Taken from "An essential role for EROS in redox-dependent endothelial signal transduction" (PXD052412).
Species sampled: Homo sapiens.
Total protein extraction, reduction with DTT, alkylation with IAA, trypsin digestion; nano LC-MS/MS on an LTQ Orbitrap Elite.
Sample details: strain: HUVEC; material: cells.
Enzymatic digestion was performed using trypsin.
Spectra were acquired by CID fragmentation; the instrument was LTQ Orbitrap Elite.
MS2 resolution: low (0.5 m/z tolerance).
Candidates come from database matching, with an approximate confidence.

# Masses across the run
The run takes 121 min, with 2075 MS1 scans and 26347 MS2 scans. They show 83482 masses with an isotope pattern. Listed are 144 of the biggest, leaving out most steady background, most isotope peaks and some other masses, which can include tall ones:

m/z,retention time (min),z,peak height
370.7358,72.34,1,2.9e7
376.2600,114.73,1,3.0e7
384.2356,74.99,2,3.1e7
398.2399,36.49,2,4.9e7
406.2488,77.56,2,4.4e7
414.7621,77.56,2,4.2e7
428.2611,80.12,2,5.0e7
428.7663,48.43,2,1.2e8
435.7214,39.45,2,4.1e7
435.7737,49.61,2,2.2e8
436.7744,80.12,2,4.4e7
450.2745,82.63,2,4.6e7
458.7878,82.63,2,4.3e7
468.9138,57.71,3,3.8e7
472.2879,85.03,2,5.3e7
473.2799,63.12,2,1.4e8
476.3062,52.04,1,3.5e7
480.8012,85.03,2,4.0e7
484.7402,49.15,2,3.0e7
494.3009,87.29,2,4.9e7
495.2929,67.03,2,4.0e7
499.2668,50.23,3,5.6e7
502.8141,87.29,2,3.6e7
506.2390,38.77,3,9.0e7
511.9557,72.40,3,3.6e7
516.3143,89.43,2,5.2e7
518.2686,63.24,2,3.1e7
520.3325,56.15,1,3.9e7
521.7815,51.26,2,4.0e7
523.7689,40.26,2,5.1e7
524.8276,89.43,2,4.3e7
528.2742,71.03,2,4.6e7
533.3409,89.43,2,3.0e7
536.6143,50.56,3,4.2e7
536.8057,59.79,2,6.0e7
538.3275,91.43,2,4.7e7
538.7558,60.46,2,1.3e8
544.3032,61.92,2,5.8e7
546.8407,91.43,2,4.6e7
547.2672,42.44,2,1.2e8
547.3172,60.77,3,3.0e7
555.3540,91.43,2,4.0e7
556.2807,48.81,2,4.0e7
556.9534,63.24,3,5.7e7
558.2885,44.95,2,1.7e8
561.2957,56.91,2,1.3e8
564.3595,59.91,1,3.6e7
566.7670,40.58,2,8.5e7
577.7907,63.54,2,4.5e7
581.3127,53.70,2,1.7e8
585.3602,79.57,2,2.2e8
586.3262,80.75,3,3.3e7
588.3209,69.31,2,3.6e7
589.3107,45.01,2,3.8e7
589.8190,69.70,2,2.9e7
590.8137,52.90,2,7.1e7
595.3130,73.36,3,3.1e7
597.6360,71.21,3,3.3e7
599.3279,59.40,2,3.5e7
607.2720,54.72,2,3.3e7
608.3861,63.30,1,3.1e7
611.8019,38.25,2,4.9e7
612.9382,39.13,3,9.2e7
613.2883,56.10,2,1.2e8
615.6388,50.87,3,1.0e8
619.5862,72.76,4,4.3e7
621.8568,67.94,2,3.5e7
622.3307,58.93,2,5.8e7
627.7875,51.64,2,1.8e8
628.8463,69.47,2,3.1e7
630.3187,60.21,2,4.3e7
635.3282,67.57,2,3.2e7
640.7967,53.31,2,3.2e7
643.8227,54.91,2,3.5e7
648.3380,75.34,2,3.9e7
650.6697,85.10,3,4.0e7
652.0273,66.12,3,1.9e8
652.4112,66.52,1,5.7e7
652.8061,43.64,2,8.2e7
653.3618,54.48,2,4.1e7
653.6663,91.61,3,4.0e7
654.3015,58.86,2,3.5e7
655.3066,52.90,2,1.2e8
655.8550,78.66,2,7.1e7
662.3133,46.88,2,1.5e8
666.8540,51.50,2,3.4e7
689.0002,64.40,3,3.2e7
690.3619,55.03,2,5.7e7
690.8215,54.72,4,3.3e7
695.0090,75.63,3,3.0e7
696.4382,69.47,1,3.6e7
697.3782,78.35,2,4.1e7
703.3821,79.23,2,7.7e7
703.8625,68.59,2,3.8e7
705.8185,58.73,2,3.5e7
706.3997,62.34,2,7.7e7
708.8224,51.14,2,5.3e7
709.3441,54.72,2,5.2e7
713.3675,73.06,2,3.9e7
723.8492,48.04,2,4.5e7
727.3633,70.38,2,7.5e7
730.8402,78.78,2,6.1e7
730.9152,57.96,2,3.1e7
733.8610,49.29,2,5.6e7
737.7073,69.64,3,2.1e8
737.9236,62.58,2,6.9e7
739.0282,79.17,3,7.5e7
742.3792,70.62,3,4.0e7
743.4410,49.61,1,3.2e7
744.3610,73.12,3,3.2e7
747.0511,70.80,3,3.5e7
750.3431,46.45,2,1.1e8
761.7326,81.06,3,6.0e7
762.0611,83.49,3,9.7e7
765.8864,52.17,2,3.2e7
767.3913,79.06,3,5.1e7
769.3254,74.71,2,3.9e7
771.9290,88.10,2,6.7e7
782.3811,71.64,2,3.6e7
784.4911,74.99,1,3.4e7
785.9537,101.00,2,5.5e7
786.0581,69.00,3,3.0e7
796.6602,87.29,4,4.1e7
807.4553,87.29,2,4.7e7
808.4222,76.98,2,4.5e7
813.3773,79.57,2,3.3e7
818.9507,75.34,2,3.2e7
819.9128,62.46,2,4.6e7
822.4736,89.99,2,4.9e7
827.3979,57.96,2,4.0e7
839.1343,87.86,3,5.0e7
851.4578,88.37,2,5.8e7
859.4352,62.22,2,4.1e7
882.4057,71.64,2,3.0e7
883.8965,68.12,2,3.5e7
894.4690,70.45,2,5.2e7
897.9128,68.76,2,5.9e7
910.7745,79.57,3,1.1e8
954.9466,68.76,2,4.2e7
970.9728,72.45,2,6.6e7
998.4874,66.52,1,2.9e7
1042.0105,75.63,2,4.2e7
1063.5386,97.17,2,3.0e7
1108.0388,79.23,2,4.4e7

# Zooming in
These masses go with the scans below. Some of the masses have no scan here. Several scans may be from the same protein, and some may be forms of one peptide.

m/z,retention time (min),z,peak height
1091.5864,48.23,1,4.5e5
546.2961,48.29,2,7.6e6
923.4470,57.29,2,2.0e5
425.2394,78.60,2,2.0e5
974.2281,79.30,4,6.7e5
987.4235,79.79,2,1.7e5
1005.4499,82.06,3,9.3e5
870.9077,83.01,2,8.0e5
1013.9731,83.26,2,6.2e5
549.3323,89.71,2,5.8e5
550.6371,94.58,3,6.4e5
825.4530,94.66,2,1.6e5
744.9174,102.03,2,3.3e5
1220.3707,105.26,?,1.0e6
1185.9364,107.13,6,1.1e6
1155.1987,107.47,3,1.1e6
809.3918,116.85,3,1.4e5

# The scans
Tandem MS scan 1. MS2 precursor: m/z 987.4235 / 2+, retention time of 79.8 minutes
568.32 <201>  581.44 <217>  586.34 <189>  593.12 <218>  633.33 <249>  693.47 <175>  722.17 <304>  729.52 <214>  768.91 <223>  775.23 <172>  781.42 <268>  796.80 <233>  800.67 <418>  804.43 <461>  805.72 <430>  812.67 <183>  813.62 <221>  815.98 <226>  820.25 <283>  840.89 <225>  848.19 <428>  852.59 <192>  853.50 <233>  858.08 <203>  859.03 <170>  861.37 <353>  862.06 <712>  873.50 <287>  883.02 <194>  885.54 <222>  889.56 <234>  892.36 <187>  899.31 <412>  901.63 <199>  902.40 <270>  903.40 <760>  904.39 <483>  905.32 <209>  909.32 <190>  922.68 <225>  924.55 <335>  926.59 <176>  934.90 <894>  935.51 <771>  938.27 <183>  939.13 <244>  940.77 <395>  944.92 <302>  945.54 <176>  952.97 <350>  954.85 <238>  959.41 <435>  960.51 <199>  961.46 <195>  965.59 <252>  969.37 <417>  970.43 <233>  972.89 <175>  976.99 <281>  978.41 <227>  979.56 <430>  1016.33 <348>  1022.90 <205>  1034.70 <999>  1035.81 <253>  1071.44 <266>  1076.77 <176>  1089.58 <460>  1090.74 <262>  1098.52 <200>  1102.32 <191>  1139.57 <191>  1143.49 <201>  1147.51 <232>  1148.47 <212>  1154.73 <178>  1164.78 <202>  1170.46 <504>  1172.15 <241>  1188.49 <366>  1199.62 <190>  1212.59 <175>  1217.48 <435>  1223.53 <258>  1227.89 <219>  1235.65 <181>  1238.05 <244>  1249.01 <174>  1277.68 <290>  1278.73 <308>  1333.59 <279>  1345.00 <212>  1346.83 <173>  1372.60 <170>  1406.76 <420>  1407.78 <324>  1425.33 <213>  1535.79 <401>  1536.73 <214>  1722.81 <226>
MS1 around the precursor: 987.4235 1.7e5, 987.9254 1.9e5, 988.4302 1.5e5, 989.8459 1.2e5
Rank 1: AFVHWYVGEGMEEGEFS
How sure: 0.99
Annotated peaks:
* 568.32 = y(5)
* 1071.44 = y(10)
* 1170.46 = y(11)
* 1333.59 = y(12)
* 804.43 = b(6)
* 903.40 = b(7)
* 1089.58 = b(9)
* 1277.68 = b(11)
* 1406.76 = b(12)
* 1535.79 = b(13)
* 861.37 = b(15)++
* 885.54 = b(7)-H2O or y(8)
* 978.41 = prec-H2O++
* 904.39 = b(7) M+1
* 1090.74 = b(9) M+1
* 1407.78 = b(12) M+1
* 1536.73 = b(13) M+1

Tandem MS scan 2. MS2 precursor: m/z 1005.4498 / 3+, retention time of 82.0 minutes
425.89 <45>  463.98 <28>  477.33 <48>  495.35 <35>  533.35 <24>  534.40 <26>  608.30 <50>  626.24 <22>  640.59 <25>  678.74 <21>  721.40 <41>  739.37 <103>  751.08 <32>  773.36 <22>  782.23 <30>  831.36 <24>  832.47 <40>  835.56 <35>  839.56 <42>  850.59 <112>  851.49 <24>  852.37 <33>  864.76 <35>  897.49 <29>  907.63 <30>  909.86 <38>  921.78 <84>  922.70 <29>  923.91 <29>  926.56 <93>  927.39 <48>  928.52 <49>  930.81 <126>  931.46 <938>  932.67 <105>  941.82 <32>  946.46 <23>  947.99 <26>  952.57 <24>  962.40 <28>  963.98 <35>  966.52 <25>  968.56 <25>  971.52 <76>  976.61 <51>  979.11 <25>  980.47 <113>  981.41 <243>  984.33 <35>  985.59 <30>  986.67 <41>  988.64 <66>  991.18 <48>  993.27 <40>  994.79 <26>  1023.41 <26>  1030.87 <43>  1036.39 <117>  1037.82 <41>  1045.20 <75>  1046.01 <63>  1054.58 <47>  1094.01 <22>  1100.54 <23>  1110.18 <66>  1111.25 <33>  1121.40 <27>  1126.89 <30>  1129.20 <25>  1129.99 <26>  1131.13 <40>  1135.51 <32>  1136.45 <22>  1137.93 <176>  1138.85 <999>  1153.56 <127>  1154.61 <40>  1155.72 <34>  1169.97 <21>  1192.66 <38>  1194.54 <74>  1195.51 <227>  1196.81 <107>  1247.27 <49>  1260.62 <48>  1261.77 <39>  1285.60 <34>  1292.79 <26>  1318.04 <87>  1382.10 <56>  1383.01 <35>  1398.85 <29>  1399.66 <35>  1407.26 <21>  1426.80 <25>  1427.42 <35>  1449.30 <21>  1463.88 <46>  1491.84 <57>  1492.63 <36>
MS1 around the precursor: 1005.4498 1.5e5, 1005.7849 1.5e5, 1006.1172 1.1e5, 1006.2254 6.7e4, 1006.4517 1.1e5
Rank 1: SYEDMIGEEVPSDQYYWAPLAQHER picked at isotope +1
How sure: 0.75
Close rivals: SYEDMIGEEVPSDQ(+0.98)YYWAPLAQHER (prob. 0.10); none of these (prob. 0.15)
The 1 Da shift has two readings: isotope or deamidation.
Annotated peaks under the best match:
* 850.59 = y(7)
* 921.78 = y(8)
* 930.81 = y(15)++
* 980.47 = y(16)++
* 1137.93 = y(19)++
* 1318.04 = y(22)++
* 495.35 = b(4)
* 626.24 = b(5)
* 739.37 = b(6)
* 1054.58 = b(9)
* 1153.56 = b(10)
* 1036.39 = b(9)-H2O or y(17)-H2O++
* 851.49 = y(7) M+1
* 922.70 = y(8) M+1
* 1154.61 = b(10) M+1

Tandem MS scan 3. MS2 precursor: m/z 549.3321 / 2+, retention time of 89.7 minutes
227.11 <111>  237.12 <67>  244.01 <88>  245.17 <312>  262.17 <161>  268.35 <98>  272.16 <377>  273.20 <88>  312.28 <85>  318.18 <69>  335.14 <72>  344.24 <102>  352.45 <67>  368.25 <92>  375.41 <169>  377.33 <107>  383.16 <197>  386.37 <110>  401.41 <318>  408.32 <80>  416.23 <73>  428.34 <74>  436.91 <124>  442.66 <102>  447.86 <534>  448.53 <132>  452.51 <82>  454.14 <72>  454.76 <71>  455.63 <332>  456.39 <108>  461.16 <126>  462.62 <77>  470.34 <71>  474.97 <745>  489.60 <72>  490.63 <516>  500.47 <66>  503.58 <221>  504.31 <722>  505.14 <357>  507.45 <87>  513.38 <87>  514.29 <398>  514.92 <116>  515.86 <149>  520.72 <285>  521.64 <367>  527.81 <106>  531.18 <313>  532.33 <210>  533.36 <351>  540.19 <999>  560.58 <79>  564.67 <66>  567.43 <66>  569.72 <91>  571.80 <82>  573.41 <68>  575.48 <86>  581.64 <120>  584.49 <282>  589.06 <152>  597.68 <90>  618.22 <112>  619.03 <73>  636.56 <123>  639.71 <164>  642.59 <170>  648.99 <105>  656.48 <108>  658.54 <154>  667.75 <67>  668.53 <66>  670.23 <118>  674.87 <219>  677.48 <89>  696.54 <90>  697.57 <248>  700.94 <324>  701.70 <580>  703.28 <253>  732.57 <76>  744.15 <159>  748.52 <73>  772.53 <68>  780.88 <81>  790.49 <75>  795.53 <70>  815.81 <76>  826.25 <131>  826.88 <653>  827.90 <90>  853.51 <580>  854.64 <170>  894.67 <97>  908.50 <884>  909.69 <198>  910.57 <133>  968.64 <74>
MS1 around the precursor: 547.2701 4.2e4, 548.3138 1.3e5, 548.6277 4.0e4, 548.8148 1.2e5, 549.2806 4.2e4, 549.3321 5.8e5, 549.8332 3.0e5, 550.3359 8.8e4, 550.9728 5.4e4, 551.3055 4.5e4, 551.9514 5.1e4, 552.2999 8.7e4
Rank 1: GLTPSQIGVIL
How sure: 0.95
Annotated peaks:
* 245.17 = y(2)
* 344.24 = y(3)
* 401.41 = y(4)
* 514.29 = y(5)
* 642.59 = y(6)
* 272.16 = b(3)
* 584.49 = b(6)
* 697.57 = b(7)
* 853.51 = b(9)
* 567.43 = b(6)-NH3
* 428.34 = a(5)
* 540.19 = prec-H2O++
* 854.64 = b(9) M+1

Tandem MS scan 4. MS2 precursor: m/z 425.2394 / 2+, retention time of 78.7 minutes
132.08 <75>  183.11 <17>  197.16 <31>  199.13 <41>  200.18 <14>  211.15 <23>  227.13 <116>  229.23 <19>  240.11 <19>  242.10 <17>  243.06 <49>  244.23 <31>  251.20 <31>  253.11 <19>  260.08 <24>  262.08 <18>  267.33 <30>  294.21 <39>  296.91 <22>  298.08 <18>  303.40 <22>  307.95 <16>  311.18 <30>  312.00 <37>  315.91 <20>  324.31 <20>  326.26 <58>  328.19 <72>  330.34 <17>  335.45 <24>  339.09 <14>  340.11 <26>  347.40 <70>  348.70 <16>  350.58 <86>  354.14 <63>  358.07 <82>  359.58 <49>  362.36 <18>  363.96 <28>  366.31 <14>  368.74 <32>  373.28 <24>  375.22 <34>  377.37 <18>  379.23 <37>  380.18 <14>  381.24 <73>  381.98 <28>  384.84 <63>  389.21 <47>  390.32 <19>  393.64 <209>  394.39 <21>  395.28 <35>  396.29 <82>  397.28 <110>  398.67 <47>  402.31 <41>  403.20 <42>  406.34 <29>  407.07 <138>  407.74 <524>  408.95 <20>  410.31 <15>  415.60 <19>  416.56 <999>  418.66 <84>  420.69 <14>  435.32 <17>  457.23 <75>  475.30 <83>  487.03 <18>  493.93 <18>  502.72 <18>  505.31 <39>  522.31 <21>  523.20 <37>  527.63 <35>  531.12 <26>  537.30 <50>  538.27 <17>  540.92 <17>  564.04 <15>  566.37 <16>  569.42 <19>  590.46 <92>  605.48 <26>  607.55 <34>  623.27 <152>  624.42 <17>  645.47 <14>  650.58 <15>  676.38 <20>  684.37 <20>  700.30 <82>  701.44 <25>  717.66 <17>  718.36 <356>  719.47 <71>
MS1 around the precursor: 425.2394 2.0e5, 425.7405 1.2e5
Rank 1: ILTFDQL
How sure: 0.98
Annotated peaks:
* 132.08 = y(1)
* 260.08 = y(2)
* 375.22 = y(3)
* 522.31 = y(4)
* 623.27 = y(5)
* 227.13 = b(2)
* 328.19 = b(3)
* 475.30 = b(4)
* 718.36 = b(6)
* 358.07 = y(3)-NH3
* 457.23 = b(4)-H2O
* 700.30 = b(6)-H2O
* 199.13 = a(2)
* 416.56 = prec-H2O++
* 624.42 = y(5) M+1
* 701.44 = b(6)-H2O M+1
* 719.47 = b(6) M+1

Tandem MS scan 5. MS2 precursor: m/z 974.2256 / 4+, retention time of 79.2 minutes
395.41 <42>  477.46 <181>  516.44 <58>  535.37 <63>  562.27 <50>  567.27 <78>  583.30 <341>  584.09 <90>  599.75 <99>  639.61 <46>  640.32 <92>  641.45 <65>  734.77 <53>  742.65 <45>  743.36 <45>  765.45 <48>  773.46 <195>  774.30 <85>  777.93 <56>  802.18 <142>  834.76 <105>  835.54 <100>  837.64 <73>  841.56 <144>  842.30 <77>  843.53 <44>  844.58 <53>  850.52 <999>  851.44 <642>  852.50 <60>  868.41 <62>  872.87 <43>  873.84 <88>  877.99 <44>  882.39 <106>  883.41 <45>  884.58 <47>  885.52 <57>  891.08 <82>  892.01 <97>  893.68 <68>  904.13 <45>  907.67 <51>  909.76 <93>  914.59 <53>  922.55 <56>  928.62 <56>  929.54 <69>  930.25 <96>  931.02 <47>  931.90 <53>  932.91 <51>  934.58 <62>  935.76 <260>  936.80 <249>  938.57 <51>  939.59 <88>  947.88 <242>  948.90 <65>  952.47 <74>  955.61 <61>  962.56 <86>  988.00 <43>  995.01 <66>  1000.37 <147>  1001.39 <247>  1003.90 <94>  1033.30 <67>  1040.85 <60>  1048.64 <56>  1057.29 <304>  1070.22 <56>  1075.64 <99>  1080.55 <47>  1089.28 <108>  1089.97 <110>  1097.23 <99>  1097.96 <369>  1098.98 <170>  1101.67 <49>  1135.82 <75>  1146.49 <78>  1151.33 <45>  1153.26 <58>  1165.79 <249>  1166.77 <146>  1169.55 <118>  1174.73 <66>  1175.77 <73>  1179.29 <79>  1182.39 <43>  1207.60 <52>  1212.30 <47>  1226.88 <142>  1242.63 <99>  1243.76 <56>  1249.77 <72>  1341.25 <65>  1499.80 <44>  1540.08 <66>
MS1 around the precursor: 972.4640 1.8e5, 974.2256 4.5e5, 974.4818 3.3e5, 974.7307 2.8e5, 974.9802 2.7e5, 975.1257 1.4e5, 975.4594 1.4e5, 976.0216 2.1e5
Rank 1: SEGTFGIHVAEN(+0.98)PSIQLLEGNPGPPADPDGGPRPQADR
How sure: 0.55
Close rivals: SEGTFGIHVAENPSIQ(+0.98)LLEGNPGPPADPDGGPRPQADR (prob. 0.20); SEGTFGIHVAENPSIQLLEGNPGPPADPDGGPRPQADR picked at isotope +1 (prob. 0.05); none of these (prob. 0.20)
Annotated peaks under the best match:
* 477.46 = y(9)++
* 583.30 = y(11)++
* 773.46 = y(15)++
* 802.18 = y(16)++
* 850.52 = y(17)++
* 935.76 = y(19)++
* 1000.37 = y(20)++
* 1057.29 = y(21)++
* 1226.88 = y(36)+++
* 928.62 = b(9)
* 834.76 = b(16)++
* 947.88 = b(18)++
* 1097.96 = b(21)++
* 1499.80 = b(30)++
* 1089.28 = b(21)-H2O++

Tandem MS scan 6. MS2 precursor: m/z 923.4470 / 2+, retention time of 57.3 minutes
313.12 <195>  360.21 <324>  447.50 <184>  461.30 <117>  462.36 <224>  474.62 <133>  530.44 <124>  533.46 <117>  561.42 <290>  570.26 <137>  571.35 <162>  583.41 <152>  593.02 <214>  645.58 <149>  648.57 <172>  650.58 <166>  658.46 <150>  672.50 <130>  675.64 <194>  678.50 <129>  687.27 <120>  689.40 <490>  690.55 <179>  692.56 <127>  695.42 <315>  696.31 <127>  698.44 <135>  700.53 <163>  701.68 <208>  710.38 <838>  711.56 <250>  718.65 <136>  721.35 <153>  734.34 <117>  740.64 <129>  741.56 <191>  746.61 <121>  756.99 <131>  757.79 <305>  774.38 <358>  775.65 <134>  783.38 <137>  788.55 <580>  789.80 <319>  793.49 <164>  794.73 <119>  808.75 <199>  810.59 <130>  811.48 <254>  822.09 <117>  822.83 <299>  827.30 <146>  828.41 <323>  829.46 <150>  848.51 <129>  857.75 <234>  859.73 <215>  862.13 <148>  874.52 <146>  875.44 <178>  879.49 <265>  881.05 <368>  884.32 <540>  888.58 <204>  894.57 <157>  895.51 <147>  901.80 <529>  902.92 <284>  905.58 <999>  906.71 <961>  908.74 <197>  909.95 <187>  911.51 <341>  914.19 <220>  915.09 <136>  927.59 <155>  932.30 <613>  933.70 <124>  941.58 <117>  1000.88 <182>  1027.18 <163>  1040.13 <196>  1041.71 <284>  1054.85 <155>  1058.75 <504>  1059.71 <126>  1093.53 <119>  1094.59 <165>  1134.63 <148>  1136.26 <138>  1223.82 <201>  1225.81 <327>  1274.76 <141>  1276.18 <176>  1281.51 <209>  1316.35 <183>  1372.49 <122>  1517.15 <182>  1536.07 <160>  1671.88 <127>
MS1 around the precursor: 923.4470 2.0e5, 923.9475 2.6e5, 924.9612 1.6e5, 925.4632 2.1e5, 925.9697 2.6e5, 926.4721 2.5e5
Rank 1: NSQEEEEVIVTEVGQR
How sure: 0.99
Annotated peaks:
* 360.21 = y(3)
* 689.40 = y(6)
* 788.55 = y(7)
* 901.80 = y(8)
* 1000.88 = y(9)
* 1058.75 = b(9)
* 1671.88 = b(15)
* 672.50 = y(6)-NH3
* 313.12 = b(3)-NH3
* 570.26 = b(5)-H2O
* 828.41 = b(7)-H2O
* 571.35 = b(5)-NH3 or y(5)-NH3
* 690.55 = y(6) M+1
* 902.92 = y(8) M+1
* 1059.71 = b(9) M+1

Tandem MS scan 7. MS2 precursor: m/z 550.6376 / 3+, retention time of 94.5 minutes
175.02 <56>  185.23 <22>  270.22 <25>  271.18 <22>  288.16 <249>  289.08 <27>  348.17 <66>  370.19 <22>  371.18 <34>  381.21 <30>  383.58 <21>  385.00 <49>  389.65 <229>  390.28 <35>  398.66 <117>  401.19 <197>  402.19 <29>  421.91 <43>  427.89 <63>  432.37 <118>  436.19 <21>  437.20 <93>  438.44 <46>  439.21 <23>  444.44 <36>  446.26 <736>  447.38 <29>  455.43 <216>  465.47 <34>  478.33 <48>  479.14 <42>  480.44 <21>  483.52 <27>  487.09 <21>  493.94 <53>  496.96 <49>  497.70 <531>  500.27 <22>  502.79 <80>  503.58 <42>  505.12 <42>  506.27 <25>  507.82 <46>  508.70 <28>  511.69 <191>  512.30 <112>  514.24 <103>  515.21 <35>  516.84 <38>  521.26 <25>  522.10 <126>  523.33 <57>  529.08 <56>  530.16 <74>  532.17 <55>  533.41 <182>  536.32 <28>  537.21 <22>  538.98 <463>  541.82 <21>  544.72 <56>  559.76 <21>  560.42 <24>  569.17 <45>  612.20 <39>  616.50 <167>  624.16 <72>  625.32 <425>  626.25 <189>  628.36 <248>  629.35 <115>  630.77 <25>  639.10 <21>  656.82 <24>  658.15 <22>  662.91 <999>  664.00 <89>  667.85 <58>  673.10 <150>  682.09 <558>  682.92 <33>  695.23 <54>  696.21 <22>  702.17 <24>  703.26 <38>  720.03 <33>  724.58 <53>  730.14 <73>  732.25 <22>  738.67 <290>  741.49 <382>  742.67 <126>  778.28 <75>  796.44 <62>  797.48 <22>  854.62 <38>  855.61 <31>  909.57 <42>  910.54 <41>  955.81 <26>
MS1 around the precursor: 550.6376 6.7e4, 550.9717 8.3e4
Rank 1: HDADGQATLLNLLLR
How sure: 0.99
Annotated peaks:
* 175.02 = y(1)
* 288.16 = y(2)
* 401.19 = y(3)
* 514.24 = y(4)
* 628.36 = y(5)
* 741.49 = y(6)
* 854.62 = y(7)
* 624.16 = b(6)
* 695.23 = b(7)
* 398.66 = b(8)++
* 455.43 = b(9)++
* 511.69 = b(10)++
* 625.32 = b(12)++
* 682.09 = b(13)++
* 738.67 = b(14)++
* 389.65 = b(8)-H2O++
* 446.26 = b(9)-H2O++
* 502.79 = b(10)-H2O++
* 616.50 = b(12)-H2O++
* 402.19 = y(3) M+1
* 515.21 = y(4) M+1
* 629.35 = y(5) M+1
* 696.21 = b(7) M+1
* 742.67 = y(6) M+1

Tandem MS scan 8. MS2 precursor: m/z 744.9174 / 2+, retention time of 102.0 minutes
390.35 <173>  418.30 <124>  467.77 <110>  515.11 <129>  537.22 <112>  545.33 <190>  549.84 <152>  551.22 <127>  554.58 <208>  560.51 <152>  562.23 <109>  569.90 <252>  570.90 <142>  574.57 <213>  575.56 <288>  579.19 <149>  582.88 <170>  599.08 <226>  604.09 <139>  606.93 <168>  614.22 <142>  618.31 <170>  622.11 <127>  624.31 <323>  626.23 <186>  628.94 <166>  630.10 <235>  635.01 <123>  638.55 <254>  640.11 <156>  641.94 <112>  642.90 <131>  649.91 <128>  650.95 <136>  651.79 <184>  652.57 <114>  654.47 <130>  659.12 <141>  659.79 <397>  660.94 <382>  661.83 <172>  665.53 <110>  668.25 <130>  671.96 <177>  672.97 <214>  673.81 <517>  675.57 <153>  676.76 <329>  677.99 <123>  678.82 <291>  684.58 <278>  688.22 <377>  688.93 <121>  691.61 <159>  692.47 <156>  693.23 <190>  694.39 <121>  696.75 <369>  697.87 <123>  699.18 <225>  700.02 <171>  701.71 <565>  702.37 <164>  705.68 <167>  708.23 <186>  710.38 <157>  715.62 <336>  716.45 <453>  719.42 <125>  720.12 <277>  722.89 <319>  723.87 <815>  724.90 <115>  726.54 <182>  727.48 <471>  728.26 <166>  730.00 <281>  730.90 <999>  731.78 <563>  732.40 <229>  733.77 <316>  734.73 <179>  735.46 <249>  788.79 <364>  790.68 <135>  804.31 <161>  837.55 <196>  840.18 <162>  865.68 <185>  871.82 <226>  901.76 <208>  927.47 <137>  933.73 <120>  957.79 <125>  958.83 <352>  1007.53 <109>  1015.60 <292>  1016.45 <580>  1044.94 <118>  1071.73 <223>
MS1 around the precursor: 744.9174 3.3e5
Rank 1: NFGVLGLDLWQVK
How sure: 0.35
Close rivals: none of these (prob. 0.65)
Annotated peaks:
* 560.51 = y(4)
* 673.81 = y(5)
* 788.79 = y(6)
* 901.76 = y(7)
* 958.83 = y(8)
* 688.22 = y(12)++
* 701.71 = b(7)

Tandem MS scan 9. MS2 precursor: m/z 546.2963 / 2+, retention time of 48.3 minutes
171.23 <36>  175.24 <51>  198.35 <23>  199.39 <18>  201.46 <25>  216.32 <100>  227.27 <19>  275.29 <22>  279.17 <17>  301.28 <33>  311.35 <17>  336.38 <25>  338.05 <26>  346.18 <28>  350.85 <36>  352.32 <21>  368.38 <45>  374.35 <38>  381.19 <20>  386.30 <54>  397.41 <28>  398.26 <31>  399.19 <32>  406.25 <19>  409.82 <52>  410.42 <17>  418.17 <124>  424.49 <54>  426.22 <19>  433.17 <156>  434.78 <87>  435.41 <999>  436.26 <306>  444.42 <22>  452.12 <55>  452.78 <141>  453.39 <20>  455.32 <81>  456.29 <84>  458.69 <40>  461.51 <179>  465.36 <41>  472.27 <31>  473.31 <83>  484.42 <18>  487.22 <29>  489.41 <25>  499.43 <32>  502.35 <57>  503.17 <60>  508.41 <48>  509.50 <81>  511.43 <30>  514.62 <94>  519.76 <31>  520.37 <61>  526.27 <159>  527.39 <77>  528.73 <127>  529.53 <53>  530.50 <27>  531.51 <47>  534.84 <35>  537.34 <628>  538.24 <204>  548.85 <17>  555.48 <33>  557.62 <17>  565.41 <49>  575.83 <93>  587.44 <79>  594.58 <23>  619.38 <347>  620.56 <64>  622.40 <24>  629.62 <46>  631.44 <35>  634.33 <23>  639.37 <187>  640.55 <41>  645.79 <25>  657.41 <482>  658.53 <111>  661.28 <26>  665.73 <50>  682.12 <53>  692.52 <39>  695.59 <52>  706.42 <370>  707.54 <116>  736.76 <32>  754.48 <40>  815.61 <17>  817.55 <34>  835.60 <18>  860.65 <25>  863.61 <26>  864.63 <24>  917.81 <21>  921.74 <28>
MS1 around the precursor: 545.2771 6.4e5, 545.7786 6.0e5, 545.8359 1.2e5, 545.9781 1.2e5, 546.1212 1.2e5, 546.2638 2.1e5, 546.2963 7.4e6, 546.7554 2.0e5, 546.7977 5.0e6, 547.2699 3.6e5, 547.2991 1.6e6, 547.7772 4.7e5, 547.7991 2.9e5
Rank 1: GLSQSALPYR
How sure: 0.99
Annotated peaks:
* 175.24 = y(1)
* 435.41 = y(3)
* 619.38 = y(5)
* 706.42 = y(6)
* 461.51 = y(8)++
* 171.23 = b(2)
* 386.30 = b(4)
* 473.31 = b(5)
* 657.41 = b(7)
* 754.48 = b(8)
* 455.32 = b(5)-H2O
* 456.29 = b(5)-NH3
* 526.27 = b(6)-H2O
* 639.37 = b(7)-H2O
* 418.17 = y(3)-NH3 or y(7)++
* 537.34 = prec-H2O++
* 436.26 = y(3) M+1
* 620.56 = y(5) M+1
* 640.55 = b(7)-H2O M+1
* 658.53 = b(7) M+1
* 707.54 = y(6) M+1

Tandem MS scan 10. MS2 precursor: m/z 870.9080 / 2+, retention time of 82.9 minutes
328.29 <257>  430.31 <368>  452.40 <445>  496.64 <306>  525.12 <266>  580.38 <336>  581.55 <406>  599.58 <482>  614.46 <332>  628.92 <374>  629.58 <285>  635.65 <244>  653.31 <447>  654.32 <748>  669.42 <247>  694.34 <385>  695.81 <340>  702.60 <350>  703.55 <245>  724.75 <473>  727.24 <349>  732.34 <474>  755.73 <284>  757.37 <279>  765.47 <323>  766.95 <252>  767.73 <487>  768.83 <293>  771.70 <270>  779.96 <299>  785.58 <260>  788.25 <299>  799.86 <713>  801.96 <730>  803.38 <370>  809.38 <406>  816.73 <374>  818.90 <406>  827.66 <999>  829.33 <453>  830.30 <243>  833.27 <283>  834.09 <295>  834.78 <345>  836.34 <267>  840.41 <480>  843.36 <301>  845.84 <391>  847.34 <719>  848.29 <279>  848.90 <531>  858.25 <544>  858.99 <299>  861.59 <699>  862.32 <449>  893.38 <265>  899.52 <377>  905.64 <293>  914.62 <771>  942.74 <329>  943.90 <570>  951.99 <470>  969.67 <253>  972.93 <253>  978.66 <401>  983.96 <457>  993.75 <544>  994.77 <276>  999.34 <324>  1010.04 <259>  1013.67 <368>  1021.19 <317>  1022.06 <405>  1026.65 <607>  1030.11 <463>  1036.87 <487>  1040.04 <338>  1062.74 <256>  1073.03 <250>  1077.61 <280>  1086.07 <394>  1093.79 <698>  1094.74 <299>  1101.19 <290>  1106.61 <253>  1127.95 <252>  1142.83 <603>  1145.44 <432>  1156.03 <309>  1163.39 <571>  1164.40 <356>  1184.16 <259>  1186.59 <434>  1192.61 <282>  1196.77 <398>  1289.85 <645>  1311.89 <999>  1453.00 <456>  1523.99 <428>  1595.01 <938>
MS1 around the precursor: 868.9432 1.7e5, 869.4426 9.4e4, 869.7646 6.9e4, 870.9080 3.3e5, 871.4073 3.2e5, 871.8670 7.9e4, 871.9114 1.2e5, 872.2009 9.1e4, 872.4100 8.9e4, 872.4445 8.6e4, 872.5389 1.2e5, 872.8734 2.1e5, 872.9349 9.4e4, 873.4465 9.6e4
Rank 1: SNLDPSNVDSLFYAAQ
How sure: 0.99
Annotated peaks:
* 452.40 = y(4)
* 599.58 = y(5)
* 914.62 = y(8)
* 1013.67 = y(9)
* 1127.95 = y(10)
* 1311.89 = y(12)
* 430.31 = b(4)
* 614.46 = b(6)
* 827.66 = b(8)
* 942.74 = b(9)
* 1142.83 = b(11)
* 1289.85 = b(12)
* 1453.00 = b(13)
* 1523.99 = b(14)
* 1595.01 = b(15)
* 581.55 = y(5)-H2O
* 862.32 = prec-H2O++

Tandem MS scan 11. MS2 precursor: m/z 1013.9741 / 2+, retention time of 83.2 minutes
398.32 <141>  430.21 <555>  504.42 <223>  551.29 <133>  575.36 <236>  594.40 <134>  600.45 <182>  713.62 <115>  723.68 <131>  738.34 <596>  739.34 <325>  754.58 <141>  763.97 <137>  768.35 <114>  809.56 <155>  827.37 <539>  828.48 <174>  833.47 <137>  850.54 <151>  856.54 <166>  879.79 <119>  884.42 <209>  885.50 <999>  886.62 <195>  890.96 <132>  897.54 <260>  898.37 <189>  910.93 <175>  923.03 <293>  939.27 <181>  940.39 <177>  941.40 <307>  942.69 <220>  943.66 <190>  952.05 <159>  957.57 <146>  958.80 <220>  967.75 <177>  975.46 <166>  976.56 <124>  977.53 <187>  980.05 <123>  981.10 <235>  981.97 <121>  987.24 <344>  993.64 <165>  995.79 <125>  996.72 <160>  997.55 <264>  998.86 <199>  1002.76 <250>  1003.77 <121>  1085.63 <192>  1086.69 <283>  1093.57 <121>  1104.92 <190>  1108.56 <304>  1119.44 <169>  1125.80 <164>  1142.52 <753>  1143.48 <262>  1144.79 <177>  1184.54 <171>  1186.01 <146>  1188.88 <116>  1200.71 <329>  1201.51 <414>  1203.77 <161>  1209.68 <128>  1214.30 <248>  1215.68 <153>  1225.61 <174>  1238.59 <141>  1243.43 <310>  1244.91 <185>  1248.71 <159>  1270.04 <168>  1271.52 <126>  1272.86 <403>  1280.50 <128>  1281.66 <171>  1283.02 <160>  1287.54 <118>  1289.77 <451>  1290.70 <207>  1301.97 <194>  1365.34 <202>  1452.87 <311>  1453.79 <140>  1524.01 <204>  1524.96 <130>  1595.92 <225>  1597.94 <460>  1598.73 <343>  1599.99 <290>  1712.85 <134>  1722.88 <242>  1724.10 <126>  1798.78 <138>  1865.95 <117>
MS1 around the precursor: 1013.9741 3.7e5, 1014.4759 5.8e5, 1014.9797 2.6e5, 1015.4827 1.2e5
Relative to scan 10, the neutral mass is about 286.13 Da heavier. The peaks in common include that scan's b(4), b(8), b(9), b(11), b(12) and b(13). Shifted by that mass: scan 10's y(4) to 738.34 (y(7) here), y(5) to 885.50 (y(8) here), y(8) to 1200.71 (y(11) here), y(12) to 1597.94 (y(15) here).
Rank 1: SNLDPSNVDSLFYAAQASQ
How sure: 0.99
Annotated peaks:
* 504.42 = y(5)
* 575.36 = y(6)
* 738.34 = y(7)
* 885.50 = y(8)
* 1085.63 = y(10)
* 1200.71 = y(11)
* 1597.94 = y(15)
* 1712.85 = y(16)
* 430.21 = b(4)
* 827.37 = b(8)
* 942.69 = b(9)
* 1142.52 = b(11)
* 1289.77 = b(12)
* 1452.87 = b(13)
* 1722.88 = b(16)
* 1281.66 = y(12)-H2O
* 809.56 = b(8)-H2O
* 739.34 = y(7) M+1
* 828.48 = b(8) M+1
* 886.62 = y(8) M+1
* 1143.48 = b(11) M+1
* 1290.70 = b(12) M+1
* 1453.79 = b(13) M+1

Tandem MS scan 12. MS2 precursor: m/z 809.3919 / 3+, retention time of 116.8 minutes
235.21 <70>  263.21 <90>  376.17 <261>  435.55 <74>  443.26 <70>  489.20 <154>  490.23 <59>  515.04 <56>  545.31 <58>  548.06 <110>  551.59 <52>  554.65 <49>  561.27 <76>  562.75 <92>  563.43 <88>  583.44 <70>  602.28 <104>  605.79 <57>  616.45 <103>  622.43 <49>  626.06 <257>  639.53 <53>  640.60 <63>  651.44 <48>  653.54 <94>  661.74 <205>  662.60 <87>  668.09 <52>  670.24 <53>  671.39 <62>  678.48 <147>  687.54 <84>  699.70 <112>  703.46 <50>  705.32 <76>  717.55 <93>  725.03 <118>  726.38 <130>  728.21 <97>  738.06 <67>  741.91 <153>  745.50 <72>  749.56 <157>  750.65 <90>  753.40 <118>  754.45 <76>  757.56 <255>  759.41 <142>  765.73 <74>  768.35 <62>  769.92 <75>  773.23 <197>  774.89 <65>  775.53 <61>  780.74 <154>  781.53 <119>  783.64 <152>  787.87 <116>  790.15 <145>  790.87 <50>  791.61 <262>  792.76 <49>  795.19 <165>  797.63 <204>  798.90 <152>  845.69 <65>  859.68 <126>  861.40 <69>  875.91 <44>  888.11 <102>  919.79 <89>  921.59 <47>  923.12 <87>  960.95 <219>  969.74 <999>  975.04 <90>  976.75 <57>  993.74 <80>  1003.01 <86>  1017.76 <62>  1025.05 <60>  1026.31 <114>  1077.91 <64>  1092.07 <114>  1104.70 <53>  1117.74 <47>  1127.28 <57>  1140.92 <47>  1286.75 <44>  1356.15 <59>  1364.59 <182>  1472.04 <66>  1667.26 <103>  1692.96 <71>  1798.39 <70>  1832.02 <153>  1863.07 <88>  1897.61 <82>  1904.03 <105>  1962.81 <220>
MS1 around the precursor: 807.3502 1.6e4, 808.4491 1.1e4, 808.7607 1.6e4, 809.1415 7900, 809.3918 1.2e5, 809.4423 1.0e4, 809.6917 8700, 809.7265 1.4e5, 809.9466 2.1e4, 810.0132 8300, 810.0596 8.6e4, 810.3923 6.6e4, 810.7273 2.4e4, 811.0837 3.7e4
Rank 1: DFLLPFLEEPMDTEADLQFR
How sure: 0.99
Annotated peaks:
* 563.43 = y(4)
* 678.48 = y(5)
* 749.56 = y(6)
* 548.06 = y(9)++
* 661.74 = y(11)++
* 726.38 = y(12)++
* 790.87 = y(13)++
* 969.74 = y(16)++
* 1026.31 = y(17)++
* 263.21 = b(2)
* 376.17 = b(3)
* 489.20 = b(4)
* 1104.70 = b(9)
* 774.89 = b(13)++
* 545.31 = y(4)-H2O
* 861.40 = y(7)-NH3
* 717.55 = y(12)-H2O++
* 1117.74 = b(19)-H2O++
* 235.21 = a(2)
* 490.23 = b(4) M+1
* 750.65 = y(6) M+1

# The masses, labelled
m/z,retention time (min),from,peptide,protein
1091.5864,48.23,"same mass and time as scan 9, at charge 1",GLSQSALPYR,RPS13
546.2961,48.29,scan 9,GLSQSALPYR,RPS13
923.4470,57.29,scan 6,NSQEEEEVIVTEVGQR,AKAP12
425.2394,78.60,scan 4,ILTFDQL,RPL18
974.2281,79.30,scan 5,SEGTFGIHVAEN(+0.98)PSIQLLEGNPGPPADPDGGPRPQADR (uncertain),"MAVS, if the peptide is right"
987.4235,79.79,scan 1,AFVHWYVGEGMEEGEFS,TUBA1B (or a close relative)
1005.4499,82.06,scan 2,SYEDMIGEEVPSDQYYWAPLAQHER picked at isotope +1 (uncertain),CTNND1
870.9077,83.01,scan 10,SNLDPSNVDSLFYAAQ,RPN2
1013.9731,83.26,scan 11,SNLDPSNVDSLFYAAQASQ,RPN2
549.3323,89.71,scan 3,GLTPSQIGVIL,RPS13
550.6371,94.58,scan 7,HDADGQATLLNLLLR,PSMD3
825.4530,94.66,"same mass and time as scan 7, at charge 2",HDADGQATLLNLLLR,PSMD3
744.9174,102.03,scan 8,NFGVLGLDLWQVK (only a guess),"CALR, if the peptide is right"
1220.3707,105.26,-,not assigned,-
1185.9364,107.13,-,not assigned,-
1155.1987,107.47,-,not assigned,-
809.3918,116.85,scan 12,DFLLPFLEEPMDTEADLQFR,PSMD3

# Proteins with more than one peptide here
- Scans 3 and 9: 2 peptides of Small ribosomal subunit protein uS15 (RPS13, P62277). These scans cover residues 10-19 and 44-54 of its 151 residues.
- Scans 7 and 12: 2 peptides of 26S proteasome non-ATPase regulatory subunit 3 (PSMD3, O43242). These scans cover residues 129-148 and 242-256 of its 534 residues.
- Scans 10 and 11: 2 peptides of Dolichyl-diphosphooligosaccharide--protein glycosyltransferase subunit 2 (RPN2, P04844). These scans cover residues 77-95 of its 631 residues.